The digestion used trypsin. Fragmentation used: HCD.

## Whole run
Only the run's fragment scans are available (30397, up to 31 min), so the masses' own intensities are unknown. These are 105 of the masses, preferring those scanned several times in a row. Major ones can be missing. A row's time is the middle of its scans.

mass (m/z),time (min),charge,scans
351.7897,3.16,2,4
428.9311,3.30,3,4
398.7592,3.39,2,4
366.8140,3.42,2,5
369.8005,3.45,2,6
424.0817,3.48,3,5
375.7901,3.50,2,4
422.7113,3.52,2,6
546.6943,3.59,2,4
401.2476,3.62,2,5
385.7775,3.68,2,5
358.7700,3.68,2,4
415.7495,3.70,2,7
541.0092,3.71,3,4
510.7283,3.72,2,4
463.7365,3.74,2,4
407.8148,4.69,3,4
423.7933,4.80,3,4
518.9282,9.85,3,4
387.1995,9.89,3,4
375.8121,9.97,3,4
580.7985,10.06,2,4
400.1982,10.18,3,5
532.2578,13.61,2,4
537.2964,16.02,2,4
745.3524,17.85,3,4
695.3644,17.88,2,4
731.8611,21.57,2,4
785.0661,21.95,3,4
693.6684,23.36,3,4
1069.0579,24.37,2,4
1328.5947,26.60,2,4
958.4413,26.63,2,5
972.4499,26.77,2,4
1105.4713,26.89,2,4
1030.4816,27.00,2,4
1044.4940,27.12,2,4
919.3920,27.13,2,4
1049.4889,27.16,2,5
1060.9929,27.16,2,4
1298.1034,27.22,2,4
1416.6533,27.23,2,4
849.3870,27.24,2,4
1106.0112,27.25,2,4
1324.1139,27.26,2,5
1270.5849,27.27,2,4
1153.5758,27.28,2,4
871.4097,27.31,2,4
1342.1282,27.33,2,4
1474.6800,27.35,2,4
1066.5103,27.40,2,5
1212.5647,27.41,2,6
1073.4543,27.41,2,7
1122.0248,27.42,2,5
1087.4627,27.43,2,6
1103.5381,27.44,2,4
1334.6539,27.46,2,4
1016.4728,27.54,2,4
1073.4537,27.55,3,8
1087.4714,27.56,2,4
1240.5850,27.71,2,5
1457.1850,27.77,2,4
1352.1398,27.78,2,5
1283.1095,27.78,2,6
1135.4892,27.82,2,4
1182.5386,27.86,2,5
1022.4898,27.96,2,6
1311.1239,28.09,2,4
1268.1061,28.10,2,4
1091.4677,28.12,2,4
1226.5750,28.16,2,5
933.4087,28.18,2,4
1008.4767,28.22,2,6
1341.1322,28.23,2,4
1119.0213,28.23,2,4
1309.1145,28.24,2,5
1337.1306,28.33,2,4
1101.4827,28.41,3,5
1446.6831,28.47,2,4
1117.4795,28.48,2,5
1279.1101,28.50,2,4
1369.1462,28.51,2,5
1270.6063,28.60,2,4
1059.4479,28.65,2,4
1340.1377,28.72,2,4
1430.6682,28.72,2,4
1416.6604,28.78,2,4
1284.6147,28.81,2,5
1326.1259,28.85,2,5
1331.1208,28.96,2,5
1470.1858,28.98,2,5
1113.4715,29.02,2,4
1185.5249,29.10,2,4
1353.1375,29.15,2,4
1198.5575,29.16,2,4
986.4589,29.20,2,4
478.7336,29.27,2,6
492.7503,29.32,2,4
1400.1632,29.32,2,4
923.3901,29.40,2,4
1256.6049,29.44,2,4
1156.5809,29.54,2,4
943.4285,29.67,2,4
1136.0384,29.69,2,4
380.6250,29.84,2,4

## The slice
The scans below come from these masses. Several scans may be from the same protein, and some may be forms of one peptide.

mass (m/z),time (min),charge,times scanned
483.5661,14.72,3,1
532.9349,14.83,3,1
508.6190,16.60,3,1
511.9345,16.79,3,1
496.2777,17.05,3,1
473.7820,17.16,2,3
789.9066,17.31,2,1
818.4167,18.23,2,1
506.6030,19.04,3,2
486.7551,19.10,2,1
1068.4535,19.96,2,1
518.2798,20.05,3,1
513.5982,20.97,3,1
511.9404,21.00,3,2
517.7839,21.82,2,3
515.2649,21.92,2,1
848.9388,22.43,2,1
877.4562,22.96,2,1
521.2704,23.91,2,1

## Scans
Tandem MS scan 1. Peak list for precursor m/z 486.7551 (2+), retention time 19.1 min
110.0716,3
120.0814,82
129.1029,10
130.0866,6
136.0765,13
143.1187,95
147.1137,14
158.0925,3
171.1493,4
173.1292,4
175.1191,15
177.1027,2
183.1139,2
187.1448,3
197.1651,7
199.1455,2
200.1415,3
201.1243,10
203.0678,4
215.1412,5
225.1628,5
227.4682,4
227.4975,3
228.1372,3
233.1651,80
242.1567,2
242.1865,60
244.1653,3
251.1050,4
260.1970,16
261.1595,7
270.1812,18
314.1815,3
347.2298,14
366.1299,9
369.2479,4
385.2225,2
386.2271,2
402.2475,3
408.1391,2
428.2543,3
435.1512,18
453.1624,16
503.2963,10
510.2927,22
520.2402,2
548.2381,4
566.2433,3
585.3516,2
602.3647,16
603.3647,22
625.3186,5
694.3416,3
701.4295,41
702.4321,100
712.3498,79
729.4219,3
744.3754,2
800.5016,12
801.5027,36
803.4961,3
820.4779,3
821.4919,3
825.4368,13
Matched peaks:
120.08: immonium F
129.10: y1-H2O
130.09: y1-NH3
136.08: immonium Y
147.11: y1
233.17: a2
242.19: y2-H2O
260.20: y2
261.16: b2
347.23: y3
366.13: int SDY
453.16: int SDYS
510.29: y4
625.32: y5
694.34: y6-H2O
712.35: y6
825.44: y7
Proposed peptide: FISDYSLK
Assignment confidence: very strong, 99%
Other candidates: nothing close

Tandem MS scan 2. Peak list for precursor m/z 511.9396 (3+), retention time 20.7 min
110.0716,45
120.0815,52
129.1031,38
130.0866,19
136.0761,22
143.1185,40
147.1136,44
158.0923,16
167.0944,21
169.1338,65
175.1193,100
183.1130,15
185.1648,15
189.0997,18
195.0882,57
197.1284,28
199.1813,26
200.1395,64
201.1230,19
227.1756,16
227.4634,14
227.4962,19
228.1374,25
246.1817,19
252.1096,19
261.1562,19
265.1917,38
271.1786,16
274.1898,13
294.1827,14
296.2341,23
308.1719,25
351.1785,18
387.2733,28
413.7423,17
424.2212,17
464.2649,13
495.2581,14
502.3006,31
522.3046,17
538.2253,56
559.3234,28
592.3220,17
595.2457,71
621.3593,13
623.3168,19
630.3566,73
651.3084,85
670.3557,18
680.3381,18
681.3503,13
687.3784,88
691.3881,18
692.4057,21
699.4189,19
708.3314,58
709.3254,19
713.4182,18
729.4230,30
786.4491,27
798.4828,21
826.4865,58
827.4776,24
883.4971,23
Matched peaks:
110.07: immonium H
158.09: y1-NH3
167.09: a2
175.12: y1
195.09: b2
274.19: y2
308.17: b3
387.27: y3
413.74: y7++
502.30: y4
538.23: int HLDD[Carbamidomethyl]
595.25: b5
630.36: y5
670.36: y11++
680.34: b12++
708.33: b6
729.42: y6
826.49: y7
Proposed peptide: GHLDD[Carbamidomethyl]IPVQDIVR
Assignment confidence: very weak, 30%
Other candidates: GHLD[Carbamidomethyl]DIPVQDIVR - very weak, 25%; GHLDDIPVQD[Carbamidomethyl]IVR - very weak, 5%; other - weak, 40%
The site of the modification is ambiguous.

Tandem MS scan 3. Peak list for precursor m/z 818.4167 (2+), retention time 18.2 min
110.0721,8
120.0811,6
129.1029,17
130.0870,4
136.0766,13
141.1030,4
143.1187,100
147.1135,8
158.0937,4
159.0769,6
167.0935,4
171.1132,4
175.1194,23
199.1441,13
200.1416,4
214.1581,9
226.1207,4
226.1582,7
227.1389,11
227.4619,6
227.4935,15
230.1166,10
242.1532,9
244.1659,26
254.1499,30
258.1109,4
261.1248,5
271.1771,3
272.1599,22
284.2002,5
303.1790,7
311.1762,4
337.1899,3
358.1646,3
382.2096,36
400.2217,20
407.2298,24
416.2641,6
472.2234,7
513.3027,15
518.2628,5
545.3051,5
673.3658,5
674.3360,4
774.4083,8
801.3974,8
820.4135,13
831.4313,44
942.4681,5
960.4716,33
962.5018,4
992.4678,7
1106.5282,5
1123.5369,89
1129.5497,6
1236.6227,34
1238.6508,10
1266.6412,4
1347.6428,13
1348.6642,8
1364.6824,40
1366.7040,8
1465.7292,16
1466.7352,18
Matched peaks:
136.08: immonium Y
143.12: a1
158.09: y1-NH3
159.08: int GT
171.11: b1
175.12: y1
244.17: a2
254.15: b2-H2O
258.11: int QE
272.16: b2
303.18: y2
382.21: b3-H2O
400.22: b3
416.26: y3
472.22: y8-NH3++
513.30: b4
545.31: y4
673.37: y5
674.34: y11-NH3++
774.41: y6
831.43: y7
942.47: y8-H2O
960.47: y8
1123.54: y9
1236.62: y10
1347.64: y11-NH3
1364.68: y11
1465.73: y12
1466.74: y12 M+1
Proposed peptide: [Carbamidomethyl]-ITQIYEGTQEIQR
Assignment confidence: strong, 85%
Other candidates: other - very weak, 15%

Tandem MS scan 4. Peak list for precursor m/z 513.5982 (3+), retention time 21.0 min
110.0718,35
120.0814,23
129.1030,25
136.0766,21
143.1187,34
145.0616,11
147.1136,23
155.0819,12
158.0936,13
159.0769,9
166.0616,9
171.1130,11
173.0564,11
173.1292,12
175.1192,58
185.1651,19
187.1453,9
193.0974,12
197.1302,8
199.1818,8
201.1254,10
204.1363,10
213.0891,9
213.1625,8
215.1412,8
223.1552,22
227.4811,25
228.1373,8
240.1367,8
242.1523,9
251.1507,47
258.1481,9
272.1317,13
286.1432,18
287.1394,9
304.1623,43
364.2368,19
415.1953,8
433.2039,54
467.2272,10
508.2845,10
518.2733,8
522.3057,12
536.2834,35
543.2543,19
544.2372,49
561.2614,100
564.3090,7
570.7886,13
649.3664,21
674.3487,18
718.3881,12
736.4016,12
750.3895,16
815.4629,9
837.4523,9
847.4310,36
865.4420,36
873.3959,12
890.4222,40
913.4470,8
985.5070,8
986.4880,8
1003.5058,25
Matched peaks:
110.07: immonium H
143.12: int GL-CO
145.06: a2
158.09: y1-NH3
171.11: int GL
173.06: b2
173.13: int IS-CO
175.12: y1
201.13: int IS
223.16: int LH-CO
242.15: int IQ
251.15: int LH
258.15: a3
272.13: y4-H2O++
286.14: b3
287.14: y2-NH3
304.16: y2
364.24: int LLH
415.20: y3-H2O
433.20: y3
467.23: int HISE
518.27: b5-H2O
536.28: b5
543.25: y4-H2O
544.24: y4-NH3
561.26: y4
570.79: y9++
649.37: b6
674.35: y5
718.39: b7-H2O
736.40: b7
837.45: a8
847.43: b8-H2O
865.44: b8
873.40: y7-NH3
890.42: y7
985.51: y8-H2O
986.49: y8-NH3
1003.51: y8
Proposed peptide: DGLLHISEIQEER
Assignment confidence: very strong, 99%
Other candidates: nothing close

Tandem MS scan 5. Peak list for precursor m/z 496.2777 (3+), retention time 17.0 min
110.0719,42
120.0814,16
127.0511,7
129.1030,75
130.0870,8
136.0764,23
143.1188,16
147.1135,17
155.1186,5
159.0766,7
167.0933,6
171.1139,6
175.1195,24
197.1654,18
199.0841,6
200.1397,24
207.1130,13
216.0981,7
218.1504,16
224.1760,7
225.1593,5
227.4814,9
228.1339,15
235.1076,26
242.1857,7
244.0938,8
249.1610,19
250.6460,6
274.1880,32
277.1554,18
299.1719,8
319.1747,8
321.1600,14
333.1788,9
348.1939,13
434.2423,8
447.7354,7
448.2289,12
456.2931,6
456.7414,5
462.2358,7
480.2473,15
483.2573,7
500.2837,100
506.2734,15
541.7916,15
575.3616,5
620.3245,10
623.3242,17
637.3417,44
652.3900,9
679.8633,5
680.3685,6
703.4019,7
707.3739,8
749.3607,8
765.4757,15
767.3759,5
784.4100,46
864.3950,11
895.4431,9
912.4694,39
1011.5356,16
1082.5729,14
Matched peaks:
110.07: immonium H
120.08: immonium F
136.08: immonium Y
143.12: int AV-CO
171.11: int AV
175.12: y1
200.14: int VQ-CO
207.11: int YA-CO
224.18: b2-H2O
225.16: b2-NH3
228.13: int VQ
235.11: int YA
242.19: b2
249.16: int LY-CO
250.65: y4++
274.19: y2
277.16: int LY
299.17: int AVQ
319.17: y5++
348.19: int LYA
447.74: y7-H2O++
448.23: y7-NH3++
456.74: y7++
462.24: int YAVQ
483.26: y4-NH3
500.28: y4
506.27: y8++
541.79: y9++
575.36: b5
623.32: y10++
637.34: y5
679.86: y11++
680.37: y11++ M+1
767.38: y6-NH3
784.41: y6
895.44: y7-NH3
912.47: y7
1011.54: y8
1082.57: y9
Proposed peptide: KLYAVQFHPEVR
Assignment confidence: very strong, 99%
Other candidates: nothing close

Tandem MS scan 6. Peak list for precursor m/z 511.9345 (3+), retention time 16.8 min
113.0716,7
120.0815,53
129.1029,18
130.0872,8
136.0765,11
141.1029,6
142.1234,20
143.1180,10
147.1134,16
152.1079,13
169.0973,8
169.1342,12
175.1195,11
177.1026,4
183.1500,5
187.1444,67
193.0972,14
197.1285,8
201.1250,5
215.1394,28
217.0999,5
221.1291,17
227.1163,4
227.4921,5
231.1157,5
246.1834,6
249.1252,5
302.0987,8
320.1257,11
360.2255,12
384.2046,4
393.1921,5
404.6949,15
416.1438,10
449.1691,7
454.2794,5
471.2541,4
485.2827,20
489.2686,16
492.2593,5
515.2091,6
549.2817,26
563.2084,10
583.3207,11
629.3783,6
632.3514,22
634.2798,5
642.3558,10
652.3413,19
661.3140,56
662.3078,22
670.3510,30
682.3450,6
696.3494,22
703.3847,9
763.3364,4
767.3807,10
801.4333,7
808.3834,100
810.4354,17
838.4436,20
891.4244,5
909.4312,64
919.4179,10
Matched peaks:
120.08: immonium F
175.12: y1
227.12: b2-NH3
384.20: b7++
393.19: y3
454.28: b4
485.28: y5-CH4SO
492.26: y4
549.28: y5
583.32: b5
632.35: y6-CH4SO
642.36: a6
652.34: b6-H2O
670.35: b6
696.35: y6
703.38: y7-CH4SO
767.38: y7
838.44: b8
Proposed peptide: SRPIESPAFGVM[Oxidation]AR
Assignment confidence: very strong, 99%
Other candidates: nothing close

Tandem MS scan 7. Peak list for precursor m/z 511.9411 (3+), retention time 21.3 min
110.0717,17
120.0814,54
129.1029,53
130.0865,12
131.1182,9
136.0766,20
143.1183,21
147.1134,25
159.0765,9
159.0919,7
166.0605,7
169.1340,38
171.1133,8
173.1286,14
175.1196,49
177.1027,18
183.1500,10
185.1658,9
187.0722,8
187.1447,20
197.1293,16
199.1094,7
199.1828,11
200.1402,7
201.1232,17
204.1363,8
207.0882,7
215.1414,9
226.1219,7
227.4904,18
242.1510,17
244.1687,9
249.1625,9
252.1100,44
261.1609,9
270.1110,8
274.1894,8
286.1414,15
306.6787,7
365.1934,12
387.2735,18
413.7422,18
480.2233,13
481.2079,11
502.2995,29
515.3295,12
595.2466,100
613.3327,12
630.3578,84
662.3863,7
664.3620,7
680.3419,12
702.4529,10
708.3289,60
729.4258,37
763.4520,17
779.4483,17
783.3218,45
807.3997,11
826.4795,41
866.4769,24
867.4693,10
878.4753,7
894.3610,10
Matched peaks:
110.07: immonium H
169.13: int PV-CO
175.12: y1
197.13: int PV
252.11: b2
274.19: y2
306.68: y5-H2O++
365.19: b3
387.27: y3
413.74: y7++
480.22: b4
481.21: int HLDD
502.30: y4
595.25: b5
613.33: y5-NH3
630.36: y5
680.34: b12++
708.33: b6
729.43: y6
826.48: y7
Proposed peptide: [Carbamidomethyl]-GHLDDIPVQDIVR
Assignment confidence: weak, 45%
Other candidates: GH[Carbamidomethyl]LDDIPVQDIVR - very weak, 30%; other - very weak, 25%
The site of the modification is ambiguous.

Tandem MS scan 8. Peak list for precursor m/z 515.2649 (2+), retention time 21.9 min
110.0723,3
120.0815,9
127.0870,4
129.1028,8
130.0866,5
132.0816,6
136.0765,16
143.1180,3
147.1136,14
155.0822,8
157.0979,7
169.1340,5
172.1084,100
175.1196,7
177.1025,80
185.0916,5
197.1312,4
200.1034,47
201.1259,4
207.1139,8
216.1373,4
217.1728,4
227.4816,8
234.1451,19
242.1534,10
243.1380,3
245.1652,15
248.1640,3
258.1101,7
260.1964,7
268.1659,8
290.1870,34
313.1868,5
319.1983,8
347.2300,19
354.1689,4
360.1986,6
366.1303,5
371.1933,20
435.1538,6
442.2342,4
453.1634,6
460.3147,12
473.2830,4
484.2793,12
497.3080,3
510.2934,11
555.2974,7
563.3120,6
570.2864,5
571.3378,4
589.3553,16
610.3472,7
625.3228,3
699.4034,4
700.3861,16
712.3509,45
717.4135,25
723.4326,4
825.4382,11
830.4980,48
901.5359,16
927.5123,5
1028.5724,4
Compared with scan 1, this peptide measures about 57.02 Da heavier. Recurring here: that scan's y1, y2, y3, y4, y5, y6 and y7.
Matched peaks:
120.08: immonium F
129.10: y1-H2O
130.09: y1-NH3
136.08: immonium Y
147.11: y1
177.10: a1
260.20: y2
290.19: a2
347.23: y3
366.13: int SDY
453.16: int SDYS
510.29: y4
625.32: y5
712.35: y6
825.44: y7
Proposed peptide: [Carbamidomethyl]-FISDYSLK
Assignment confidence: strong, 90%
Other candidates: nothing close

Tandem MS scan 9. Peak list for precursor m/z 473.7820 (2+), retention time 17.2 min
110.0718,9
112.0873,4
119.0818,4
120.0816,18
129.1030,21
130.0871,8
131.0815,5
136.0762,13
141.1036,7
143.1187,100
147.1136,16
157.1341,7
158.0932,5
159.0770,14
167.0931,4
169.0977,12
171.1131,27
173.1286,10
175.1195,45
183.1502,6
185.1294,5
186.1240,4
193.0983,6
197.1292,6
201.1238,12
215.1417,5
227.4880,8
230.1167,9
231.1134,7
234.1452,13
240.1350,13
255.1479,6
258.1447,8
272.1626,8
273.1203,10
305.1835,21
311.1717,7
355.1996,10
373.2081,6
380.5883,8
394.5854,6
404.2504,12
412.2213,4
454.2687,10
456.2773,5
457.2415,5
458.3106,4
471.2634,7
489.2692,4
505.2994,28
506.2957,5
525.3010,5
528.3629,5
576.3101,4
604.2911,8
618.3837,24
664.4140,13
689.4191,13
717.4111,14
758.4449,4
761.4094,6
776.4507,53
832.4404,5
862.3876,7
Matched peaks:
129.10: y1-H2O
130.09: y1-NH3
131.08: int SA-CO
143.12: a2
147.11: y1
157.13: int AI-CO
159.08: int SA
171.11: b2
173.13: int IS-CO
185.13: int AI
197.13: int IT-H2O
201.12: int IS
215.14: int IT
234.15: y2
240.14: b3-H2O
258.14: b3
272.16: int ISA
305.18: y3
311.17: b4-H2O
373.21: int SAIT
404.25: y4
505.30: y5
525.30: b6-H2O
618.38: y6
689.42: y7
758.44: y8-H2O
776.45: y8
Proposed peptide: GISAITVASK
Assignment confidence: very strong, 99%
Other candidates: nothing close

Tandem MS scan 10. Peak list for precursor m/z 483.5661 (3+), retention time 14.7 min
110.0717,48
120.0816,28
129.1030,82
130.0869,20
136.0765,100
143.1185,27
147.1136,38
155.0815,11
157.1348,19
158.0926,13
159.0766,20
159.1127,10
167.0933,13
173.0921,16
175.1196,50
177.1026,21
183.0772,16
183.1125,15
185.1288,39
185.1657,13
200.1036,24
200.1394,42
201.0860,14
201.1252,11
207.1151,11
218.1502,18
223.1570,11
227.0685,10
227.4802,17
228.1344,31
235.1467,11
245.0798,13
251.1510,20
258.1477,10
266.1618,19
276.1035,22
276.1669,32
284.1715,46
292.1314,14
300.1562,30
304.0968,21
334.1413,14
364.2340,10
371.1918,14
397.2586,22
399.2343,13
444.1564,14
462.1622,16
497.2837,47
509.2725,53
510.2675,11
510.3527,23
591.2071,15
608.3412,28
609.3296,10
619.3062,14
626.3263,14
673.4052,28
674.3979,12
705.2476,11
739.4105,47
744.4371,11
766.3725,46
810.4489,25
Matched peaks:
110.07: immonium H
129.10: y1-H2O
130.09: y1-NH3
136.08: immonium Y
147.11: y1
266.16: y2-H2O
276.10: a2
284.17: y2
304.10: b2
364.23: int LLH
397.26: y3
444.16: b4-H2O
462.16: b4
591.21: b5
673.41: y5
705.25: b6
744.44: y6
Proposed peptide: [Carbamyl]-MEGTENAYLLHK
Assignment confidence: strong, 85%
Other candidates: other - very weak, 15%

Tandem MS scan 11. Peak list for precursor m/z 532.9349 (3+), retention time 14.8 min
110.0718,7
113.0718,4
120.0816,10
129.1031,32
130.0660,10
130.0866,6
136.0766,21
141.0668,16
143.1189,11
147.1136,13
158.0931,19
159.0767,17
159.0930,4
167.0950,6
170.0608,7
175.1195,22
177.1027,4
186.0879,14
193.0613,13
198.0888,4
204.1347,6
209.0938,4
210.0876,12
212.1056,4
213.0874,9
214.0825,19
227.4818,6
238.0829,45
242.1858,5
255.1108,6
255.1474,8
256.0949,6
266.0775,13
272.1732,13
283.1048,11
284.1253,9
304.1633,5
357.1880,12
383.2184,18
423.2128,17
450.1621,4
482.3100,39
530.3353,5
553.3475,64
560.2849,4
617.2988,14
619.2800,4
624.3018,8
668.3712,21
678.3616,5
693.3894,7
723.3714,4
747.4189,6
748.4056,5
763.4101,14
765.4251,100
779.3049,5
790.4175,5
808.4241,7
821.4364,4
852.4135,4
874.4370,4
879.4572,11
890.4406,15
Matched peaks:
129.10: y1-H2O
130.09: y1-NH3
136.08: immonium Y
147.11: y1
624.30: y5
723.37: y6
852.41: y7
874.44: b8
Proposed peptide: GAYKEPVEVAYQDK
Assignment confidence: strong, 90%
Other candidates: nothing close

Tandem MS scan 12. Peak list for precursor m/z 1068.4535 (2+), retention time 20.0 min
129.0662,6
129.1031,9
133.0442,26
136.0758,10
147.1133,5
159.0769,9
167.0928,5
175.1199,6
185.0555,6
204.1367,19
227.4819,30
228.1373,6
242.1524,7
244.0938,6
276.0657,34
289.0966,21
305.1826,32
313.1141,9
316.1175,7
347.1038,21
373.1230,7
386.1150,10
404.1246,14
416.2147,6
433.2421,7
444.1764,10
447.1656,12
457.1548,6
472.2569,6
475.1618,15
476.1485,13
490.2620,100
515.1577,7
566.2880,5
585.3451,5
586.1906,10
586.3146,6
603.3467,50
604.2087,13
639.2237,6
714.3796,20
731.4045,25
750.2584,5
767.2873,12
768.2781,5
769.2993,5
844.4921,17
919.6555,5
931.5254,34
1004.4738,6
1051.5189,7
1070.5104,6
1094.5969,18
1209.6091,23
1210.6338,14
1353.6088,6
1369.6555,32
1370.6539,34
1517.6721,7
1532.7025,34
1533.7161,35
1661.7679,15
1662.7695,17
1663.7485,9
Matched peaks:
129.07: b2
129.10: y1-H2O
133.04: immonium C(cam)
136.08: immonium Y
147.11: y1
159.08: int TG
204.14: y2
242.15: int LQ
276.07: int C[Carbamidomethyl]D
289.10: b3
305.18: y3
316.12: int DAE
347.10: int AC[Carbamidomethyl]D
386.12: b4-H2O
404.12: b4
416.21: y4-NH3
433.24: y4
447.17: a5
457.15: b5-H2O
472.26: y5-H2O
475.16: b5
476.15: int C[Carbamidomethyl]DAE
490.26: y5
585.35: y6-H2O
586.19: b6-H2O
586.31: y6-NH3
603.35: y6
604.21: b6
714.38: y7-NH3
731.40: y7
844.49: y8
931.53: y9
1094.60: y10
1209.61: y11
1369.66: y12
1370.65: y12 M+1
1532.70: y13
1533.72: y13 M+1
1661.77: y14
1662.77: y14 M+1
Proposed peptide: GAC[Carbamidomethyl]DAEYC[Carbamidomethyl]DYSLQIGQTGK
Assignment confidence: very strong, 99%
Other candidates: nothing close

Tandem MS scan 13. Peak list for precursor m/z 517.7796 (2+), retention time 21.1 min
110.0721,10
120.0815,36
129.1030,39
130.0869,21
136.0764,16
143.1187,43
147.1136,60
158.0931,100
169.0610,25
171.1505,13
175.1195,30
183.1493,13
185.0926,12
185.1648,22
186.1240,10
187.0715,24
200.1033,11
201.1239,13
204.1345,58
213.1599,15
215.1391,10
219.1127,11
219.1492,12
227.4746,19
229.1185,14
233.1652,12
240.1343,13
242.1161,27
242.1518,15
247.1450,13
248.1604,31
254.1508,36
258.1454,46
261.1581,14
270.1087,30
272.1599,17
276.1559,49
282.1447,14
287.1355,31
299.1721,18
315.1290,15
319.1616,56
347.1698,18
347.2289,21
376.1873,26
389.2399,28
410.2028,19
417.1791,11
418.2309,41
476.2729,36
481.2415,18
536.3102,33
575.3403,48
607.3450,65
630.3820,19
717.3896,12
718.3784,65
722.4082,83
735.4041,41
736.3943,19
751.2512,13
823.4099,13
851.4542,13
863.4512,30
Matched peaks:
120.08: immonium F
129.10: y1-H2O
130.09: y1-NH3
147.11: y1
169.06: b2-H2O
187.07: b2
258.15: y2-H2O
272.16: a3
276.16: y2
282.14: b3-H2O
299.17: int GIQ
347.17: int QAF
389.24: y3
410.20: b4-H2O
481.24: b5-H2O
536.31: y4
607.35: y5
717.39: y6-H2O
718.38: y6-NH3
735.40: y6
Proposed peptide: EGIQAFIEK
Assignment confidence: very strong, 99%
Other candidates: nothing close

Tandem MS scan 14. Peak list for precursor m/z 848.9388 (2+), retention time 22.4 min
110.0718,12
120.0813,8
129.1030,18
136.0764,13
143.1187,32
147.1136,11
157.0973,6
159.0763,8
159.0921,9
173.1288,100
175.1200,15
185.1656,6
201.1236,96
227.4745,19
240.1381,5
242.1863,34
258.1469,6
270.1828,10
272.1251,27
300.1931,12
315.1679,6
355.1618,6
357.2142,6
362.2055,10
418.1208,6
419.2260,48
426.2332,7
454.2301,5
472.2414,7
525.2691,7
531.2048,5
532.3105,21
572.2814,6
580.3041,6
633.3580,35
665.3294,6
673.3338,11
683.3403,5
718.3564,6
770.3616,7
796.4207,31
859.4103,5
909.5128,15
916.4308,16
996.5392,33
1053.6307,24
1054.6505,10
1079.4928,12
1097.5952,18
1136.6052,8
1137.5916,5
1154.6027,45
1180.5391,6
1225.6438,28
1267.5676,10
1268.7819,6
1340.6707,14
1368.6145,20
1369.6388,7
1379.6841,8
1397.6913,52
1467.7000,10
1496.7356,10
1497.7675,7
Matched peaks:
129.10: y1-H2O
136.08: immonium Y
147.11: y1
157.10: int VG
159.08: int GT
173.13: a2
201.12: b2
258.15: y2-NH3
270.18: int LVG
272.13: int VGD
300.19: b3
357.21: b4
362.21: y3
419.23: y4
454.23: b5-H2O
472.24: b5
525.27: b6-H2O
532.31: y5
633.36: y6
683.34: b8-H2O
770.36: b9-H2O
796.42: y7
909.51: y8
996.54: y9
1097.60: y10
1136.61: y11-H2O
1137.59: y11-NH3
1154.60: y11
1225.64: y12
1340.67: y13
1379.68: y14-H2O
1397.69: y14
Proposed peptide: SLVGDAGTSLYTIGSQK
Assignment confidence: very strong, 99%
Other candidates: nothing close

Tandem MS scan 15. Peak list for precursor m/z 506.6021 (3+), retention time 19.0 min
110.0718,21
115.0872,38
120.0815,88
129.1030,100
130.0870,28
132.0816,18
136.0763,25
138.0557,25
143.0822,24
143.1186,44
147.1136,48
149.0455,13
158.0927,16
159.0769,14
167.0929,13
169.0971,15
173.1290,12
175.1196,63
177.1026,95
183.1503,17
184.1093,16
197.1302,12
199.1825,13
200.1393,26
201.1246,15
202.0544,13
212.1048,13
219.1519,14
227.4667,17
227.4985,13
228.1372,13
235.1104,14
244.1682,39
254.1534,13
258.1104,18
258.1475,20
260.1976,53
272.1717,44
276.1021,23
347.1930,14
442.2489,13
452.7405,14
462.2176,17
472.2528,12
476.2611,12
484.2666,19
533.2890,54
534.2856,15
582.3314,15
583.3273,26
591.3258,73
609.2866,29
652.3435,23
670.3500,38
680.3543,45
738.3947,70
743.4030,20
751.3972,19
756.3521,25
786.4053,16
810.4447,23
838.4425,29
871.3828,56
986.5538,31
Against scan 6, the neutral mass is about 16.00 Da lighter. Shared peaks include scan 6's b5, b6, b8 and y1. Shifted by that mass: scan 6's y4 to 476.26, y5 to 533.29, y6 to 680.35, y7 to 751.40.
Matched peaks:
120.08: immonium F
158.09: y1-NH3
175.12: y1
472.25: int PAFGV
476.26: y4
533.29: y5
583.33: b5
652.34: b6-H2O
670.35: b6
680.35: y6
751.40: y7
810.44: a8
838.44: b8
Proposed peptide: SRPIESPAFGVMAR
Assignment confidence: very strong, 99%
Other candidates: nothing close

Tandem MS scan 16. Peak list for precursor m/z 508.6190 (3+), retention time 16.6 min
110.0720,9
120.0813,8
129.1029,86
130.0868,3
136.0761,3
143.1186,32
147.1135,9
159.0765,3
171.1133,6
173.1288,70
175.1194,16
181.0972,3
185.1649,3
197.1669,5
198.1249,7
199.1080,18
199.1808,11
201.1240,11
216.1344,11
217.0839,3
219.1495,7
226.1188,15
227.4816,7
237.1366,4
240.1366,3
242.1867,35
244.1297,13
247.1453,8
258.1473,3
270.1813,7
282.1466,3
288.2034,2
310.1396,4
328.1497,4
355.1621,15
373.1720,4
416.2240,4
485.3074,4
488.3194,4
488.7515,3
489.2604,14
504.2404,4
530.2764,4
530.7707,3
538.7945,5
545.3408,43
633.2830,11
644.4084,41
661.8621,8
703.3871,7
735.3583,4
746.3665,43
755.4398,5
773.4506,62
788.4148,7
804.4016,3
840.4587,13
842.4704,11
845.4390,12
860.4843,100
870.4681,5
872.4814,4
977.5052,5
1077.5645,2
Matched peaks:
110.07: immonium H
120.08: immonium F
129.10: y1-H2O
130.09: y1-NH3
147.11: y1
173.13: a2
201.12: b2
489.26: y8++
530.28: y9-NH3++
538.79: y9++
661.86: y11++
703.39: y6
840.46: y7
977.51: y8
Proposed peptide: SIFVVHHDLQTVK at M+1
Assignment confidence: moderate, 80%
Other candidates: other - very weak, 20%

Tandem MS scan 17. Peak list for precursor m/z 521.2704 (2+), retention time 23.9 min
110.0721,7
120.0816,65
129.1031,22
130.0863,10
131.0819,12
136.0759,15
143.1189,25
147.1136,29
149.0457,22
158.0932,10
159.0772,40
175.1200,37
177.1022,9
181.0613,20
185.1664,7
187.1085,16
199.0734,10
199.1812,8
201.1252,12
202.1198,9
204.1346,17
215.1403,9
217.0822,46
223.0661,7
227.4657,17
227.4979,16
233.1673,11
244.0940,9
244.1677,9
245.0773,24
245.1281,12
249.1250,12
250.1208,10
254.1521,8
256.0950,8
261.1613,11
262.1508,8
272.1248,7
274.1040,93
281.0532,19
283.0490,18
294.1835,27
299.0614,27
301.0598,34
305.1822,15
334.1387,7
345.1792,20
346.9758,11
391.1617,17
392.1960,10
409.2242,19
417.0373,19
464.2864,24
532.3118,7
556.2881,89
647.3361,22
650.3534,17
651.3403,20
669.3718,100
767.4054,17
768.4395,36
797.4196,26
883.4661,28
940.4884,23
Matched peaks:
120.08: immonium F
131.08: a2
158.09: y1-NH3
159.08: b2
175.12: y1
256.10: b3-H2O
261.16: int LF
262.15: y2
272.12: int GDV
274.10: b3
392.20: y3-NH3
409.22: y3
556.29: y4
669.37: y5
768.44: y6
883.47: y7
940.49: y8
Proposed peptide: TGDVLFFSR
Assignment confidence: very strong, 99%
Other candidates: nothing close

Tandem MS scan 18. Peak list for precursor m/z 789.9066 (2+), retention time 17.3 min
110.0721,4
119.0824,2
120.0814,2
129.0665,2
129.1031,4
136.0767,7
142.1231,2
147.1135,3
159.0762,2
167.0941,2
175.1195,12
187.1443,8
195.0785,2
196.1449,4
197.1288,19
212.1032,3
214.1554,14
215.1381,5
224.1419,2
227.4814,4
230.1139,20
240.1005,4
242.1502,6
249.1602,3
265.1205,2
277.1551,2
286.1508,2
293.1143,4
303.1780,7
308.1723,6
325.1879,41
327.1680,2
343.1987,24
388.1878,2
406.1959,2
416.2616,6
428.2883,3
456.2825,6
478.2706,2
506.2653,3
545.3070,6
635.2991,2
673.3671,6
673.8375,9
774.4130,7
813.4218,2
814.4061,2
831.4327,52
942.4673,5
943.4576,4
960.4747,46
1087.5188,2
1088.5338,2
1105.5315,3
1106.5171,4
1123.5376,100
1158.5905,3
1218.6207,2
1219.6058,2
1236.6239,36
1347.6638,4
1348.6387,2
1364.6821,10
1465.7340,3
Against scan 3, this peptide measures about 57.02 Da lighter. Recurring here: that scan's y5, y6, y7, y8, y9, y10, y11 and y12. Moved by the same mass: scan 3's b2 to 215.14, b3 to 343.20, b4 to 456.28.
Matched peaks:
136.08: immonium Y
159.08: int GT
175.12: y1
187.14: a2
197.13: b2-H2O
212.10: int TQ-H2O
214.16: int QI-CO
215.14: b2
230.11: int TQ
242.15: int QI
249.16: int IY-CO
265.12: int YE-CO
277.16: int IY
286.15: y2-NH3
293.11: int YE
303.18: y2
325.19: b3-H2O
343.20: b3
388.19: int IYE-H2O
406.20: int IYE
416.26: y3
428.29: a4
456.28: b4
506.27: int TQIY
545.31: y4
673.37: y5
673.84: y11-H2O++
774.41: y6
813.42: y7-H2O
814.41: y7-NH3
831.43: y7
942.47: y8-H2O
943.46: y8-NH3
960.47: y8
1105.53: y9-H2O
1106.52: y9-NH3
1123.54: y9
1218.62: y10-H2O
1219.61: y10-NH3
1236.62: y10
1347.66: y11-NH3
1364.68: y11
1465.73: y12
Proposed peptide: ITQIYEGTQEIQR
Assignment confidence: very strong, 99%
Other candidates: nothing close

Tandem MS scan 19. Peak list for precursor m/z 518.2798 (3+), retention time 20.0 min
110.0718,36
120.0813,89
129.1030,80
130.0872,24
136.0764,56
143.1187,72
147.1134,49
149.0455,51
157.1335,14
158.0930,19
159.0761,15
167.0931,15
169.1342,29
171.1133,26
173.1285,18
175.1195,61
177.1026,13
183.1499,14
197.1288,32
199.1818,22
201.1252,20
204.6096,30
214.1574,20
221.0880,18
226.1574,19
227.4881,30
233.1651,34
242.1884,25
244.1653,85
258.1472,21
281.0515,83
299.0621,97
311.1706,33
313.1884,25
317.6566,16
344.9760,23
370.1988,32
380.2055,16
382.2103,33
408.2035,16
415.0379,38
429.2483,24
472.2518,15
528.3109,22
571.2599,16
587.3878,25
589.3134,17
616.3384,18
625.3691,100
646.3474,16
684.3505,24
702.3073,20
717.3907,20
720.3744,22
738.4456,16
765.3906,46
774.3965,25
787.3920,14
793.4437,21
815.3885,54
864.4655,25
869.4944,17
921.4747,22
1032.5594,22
Matched peaks:
110.07: immonium H
129.10: y1-H2O
130.09: y1-NH3
136.08: immonium Y
143.12: a2
147.11: y1
171.11: b2
226.16: y2-H2O
242.19: a3
244.17: y2
311.17: int PVN
313.19: y6++
382.21: int PVNA
408.20: b7++
429.25: y4
528.31: y5
625.37: y6
684.35: b6
720.37: y13++
738.45: y7
787.39: a7
815.39: b7
869.49: y8
1032.56: y9
Proposed peptide: LGVNHYMLPVNAPK
Assignment confidence: very strong, 99%
Other candidates: nothing close

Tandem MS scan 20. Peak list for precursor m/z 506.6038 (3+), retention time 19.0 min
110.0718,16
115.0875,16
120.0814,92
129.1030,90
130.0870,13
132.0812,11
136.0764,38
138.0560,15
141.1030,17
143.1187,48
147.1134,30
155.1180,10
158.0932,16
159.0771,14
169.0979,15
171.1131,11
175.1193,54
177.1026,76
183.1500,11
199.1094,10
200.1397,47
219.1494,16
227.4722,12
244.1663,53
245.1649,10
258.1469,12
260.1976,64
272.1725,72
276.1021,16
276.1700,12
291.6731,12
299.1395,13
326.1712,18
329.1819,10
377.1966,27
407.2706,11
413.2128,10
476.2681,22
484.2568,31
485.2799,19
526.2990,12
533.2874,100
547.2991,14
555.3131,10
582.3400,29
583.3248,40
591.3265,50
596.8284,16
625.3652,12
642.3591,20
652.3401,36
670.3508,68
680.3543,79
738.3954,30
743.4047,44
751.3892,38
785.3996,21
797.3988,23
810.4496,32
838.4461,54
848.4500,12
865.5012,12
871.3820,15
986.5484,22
Same precursor as scan 15 and at about the same time. The peaks in common include that scan's b5, b6, b8, y1, y4, y5, y6 and y7.
Matched peaks:
120.08: immonium F
158.09: y1-NH3
175.12: y1
377.20: y3
476.27: y4
484.26: b9-H2O++
533.29: y5
583.32: b5
642.36: a6
652.34: b6-H2O
670.35: b6
680.35: y6
751.39: y7
810.45: a8
838.45: b8
848.45: y8
Proposed peptide: SRPIESPAFGVMAR
Assignment confidence: very strong, 99%
Other candidates: nothing close

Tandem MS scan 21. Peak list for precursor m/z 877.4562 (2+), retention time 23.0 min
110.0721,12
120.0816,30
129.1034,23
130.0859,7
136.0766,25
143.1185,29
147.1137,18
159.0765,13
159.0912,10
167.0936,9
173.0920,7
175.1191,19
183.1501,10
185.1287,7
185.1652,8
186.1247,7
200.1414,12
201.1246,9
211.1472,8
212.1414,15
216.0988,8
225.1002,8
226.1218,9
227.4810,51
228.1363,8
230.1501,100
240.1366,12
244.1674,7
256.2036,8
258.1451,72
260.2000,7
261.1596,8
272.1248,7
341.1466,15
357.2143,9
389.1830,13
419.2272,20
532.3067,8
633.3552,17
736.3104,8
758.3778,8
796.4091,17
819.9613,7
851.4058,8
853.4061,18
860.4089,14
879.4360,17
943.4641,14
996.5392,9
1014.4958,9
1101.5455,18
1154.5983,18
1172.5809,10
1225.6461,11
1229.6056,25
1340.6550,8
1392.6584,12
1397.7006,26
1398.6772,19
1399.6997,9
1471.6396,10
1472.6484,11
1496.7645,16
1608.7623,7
Relative to scan 14, the neutral mass is about 57.03 Da heavier. Recurring here: that scan's y5, y6, y7, y9, y11, y12, y13 and y14.
Matched peaks:
129.10: y1-H2O
130.09: y1-NH3
136.08: immonium Y
147.11: y1
159.08: int GT
201.12: int SL
216.10: int SQ
230.15: a2
240.14: b2-H2O
258.15: b2
272.12: int VGD
357.21: b3
419.23: y4
532.31: y5
633.36: y6
758.38: b8
796.41: y7
996.54: y9
1154.60: y11
1225.65: y12
1340.66: y13
1397.70: y14
1496.76: y15
Proposed peptide: [Carbamidomethyl]-SLVGDAGTSLYTIGSQK
Assignment confidence: moderate, 65%
Other candidates: other - very weak, 35%

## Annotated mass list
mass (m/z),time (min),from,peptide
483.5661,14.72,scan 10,[Carbamyl]-MEGTENAYLLHK
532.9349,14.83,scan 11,GAYKEPVEVAYQDK
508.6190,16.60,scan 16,SIFVVHHDLQTVK at M+1 (uncertain)
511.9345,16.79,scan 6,SRPIESPAFGVM[Oxidation]AR
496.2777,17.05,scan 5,KLYAVQFHPEVR
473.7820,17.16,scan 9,GISAITVASK
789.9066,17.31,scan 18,ITQIYEGTQEIQR
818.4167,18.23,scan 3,[Carbamidomethyl]-ITQIYEGTQEIQR
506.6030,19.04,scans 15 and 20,SRPIESPAFGVMAR
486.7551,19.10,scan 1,FISDYSLK
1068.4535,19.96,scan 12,GAC[Carbamidomethyl]DAEYC[Carbamidomethyl]DYSLQIGQTGK
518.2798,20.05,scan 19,LGVNHYMLPVNAPK
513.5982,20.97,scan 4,DGLLHISEIQEER
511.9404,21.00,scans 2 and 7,[Carbamidomethyl]-GHLDDIPVQDIVR (only a guess)
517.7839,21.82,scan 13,EGIQAFIEK
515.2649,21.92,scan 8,[Carbamidomethyl]-FISDYSLK
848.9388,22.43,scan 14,SLVGDAGTSLYTIGSQK
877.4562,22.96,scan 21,[Carbamidomethyl]-SLVGDAGTSLYTIGSQK (uncertain)
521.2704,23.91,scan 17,TGDVLFFSR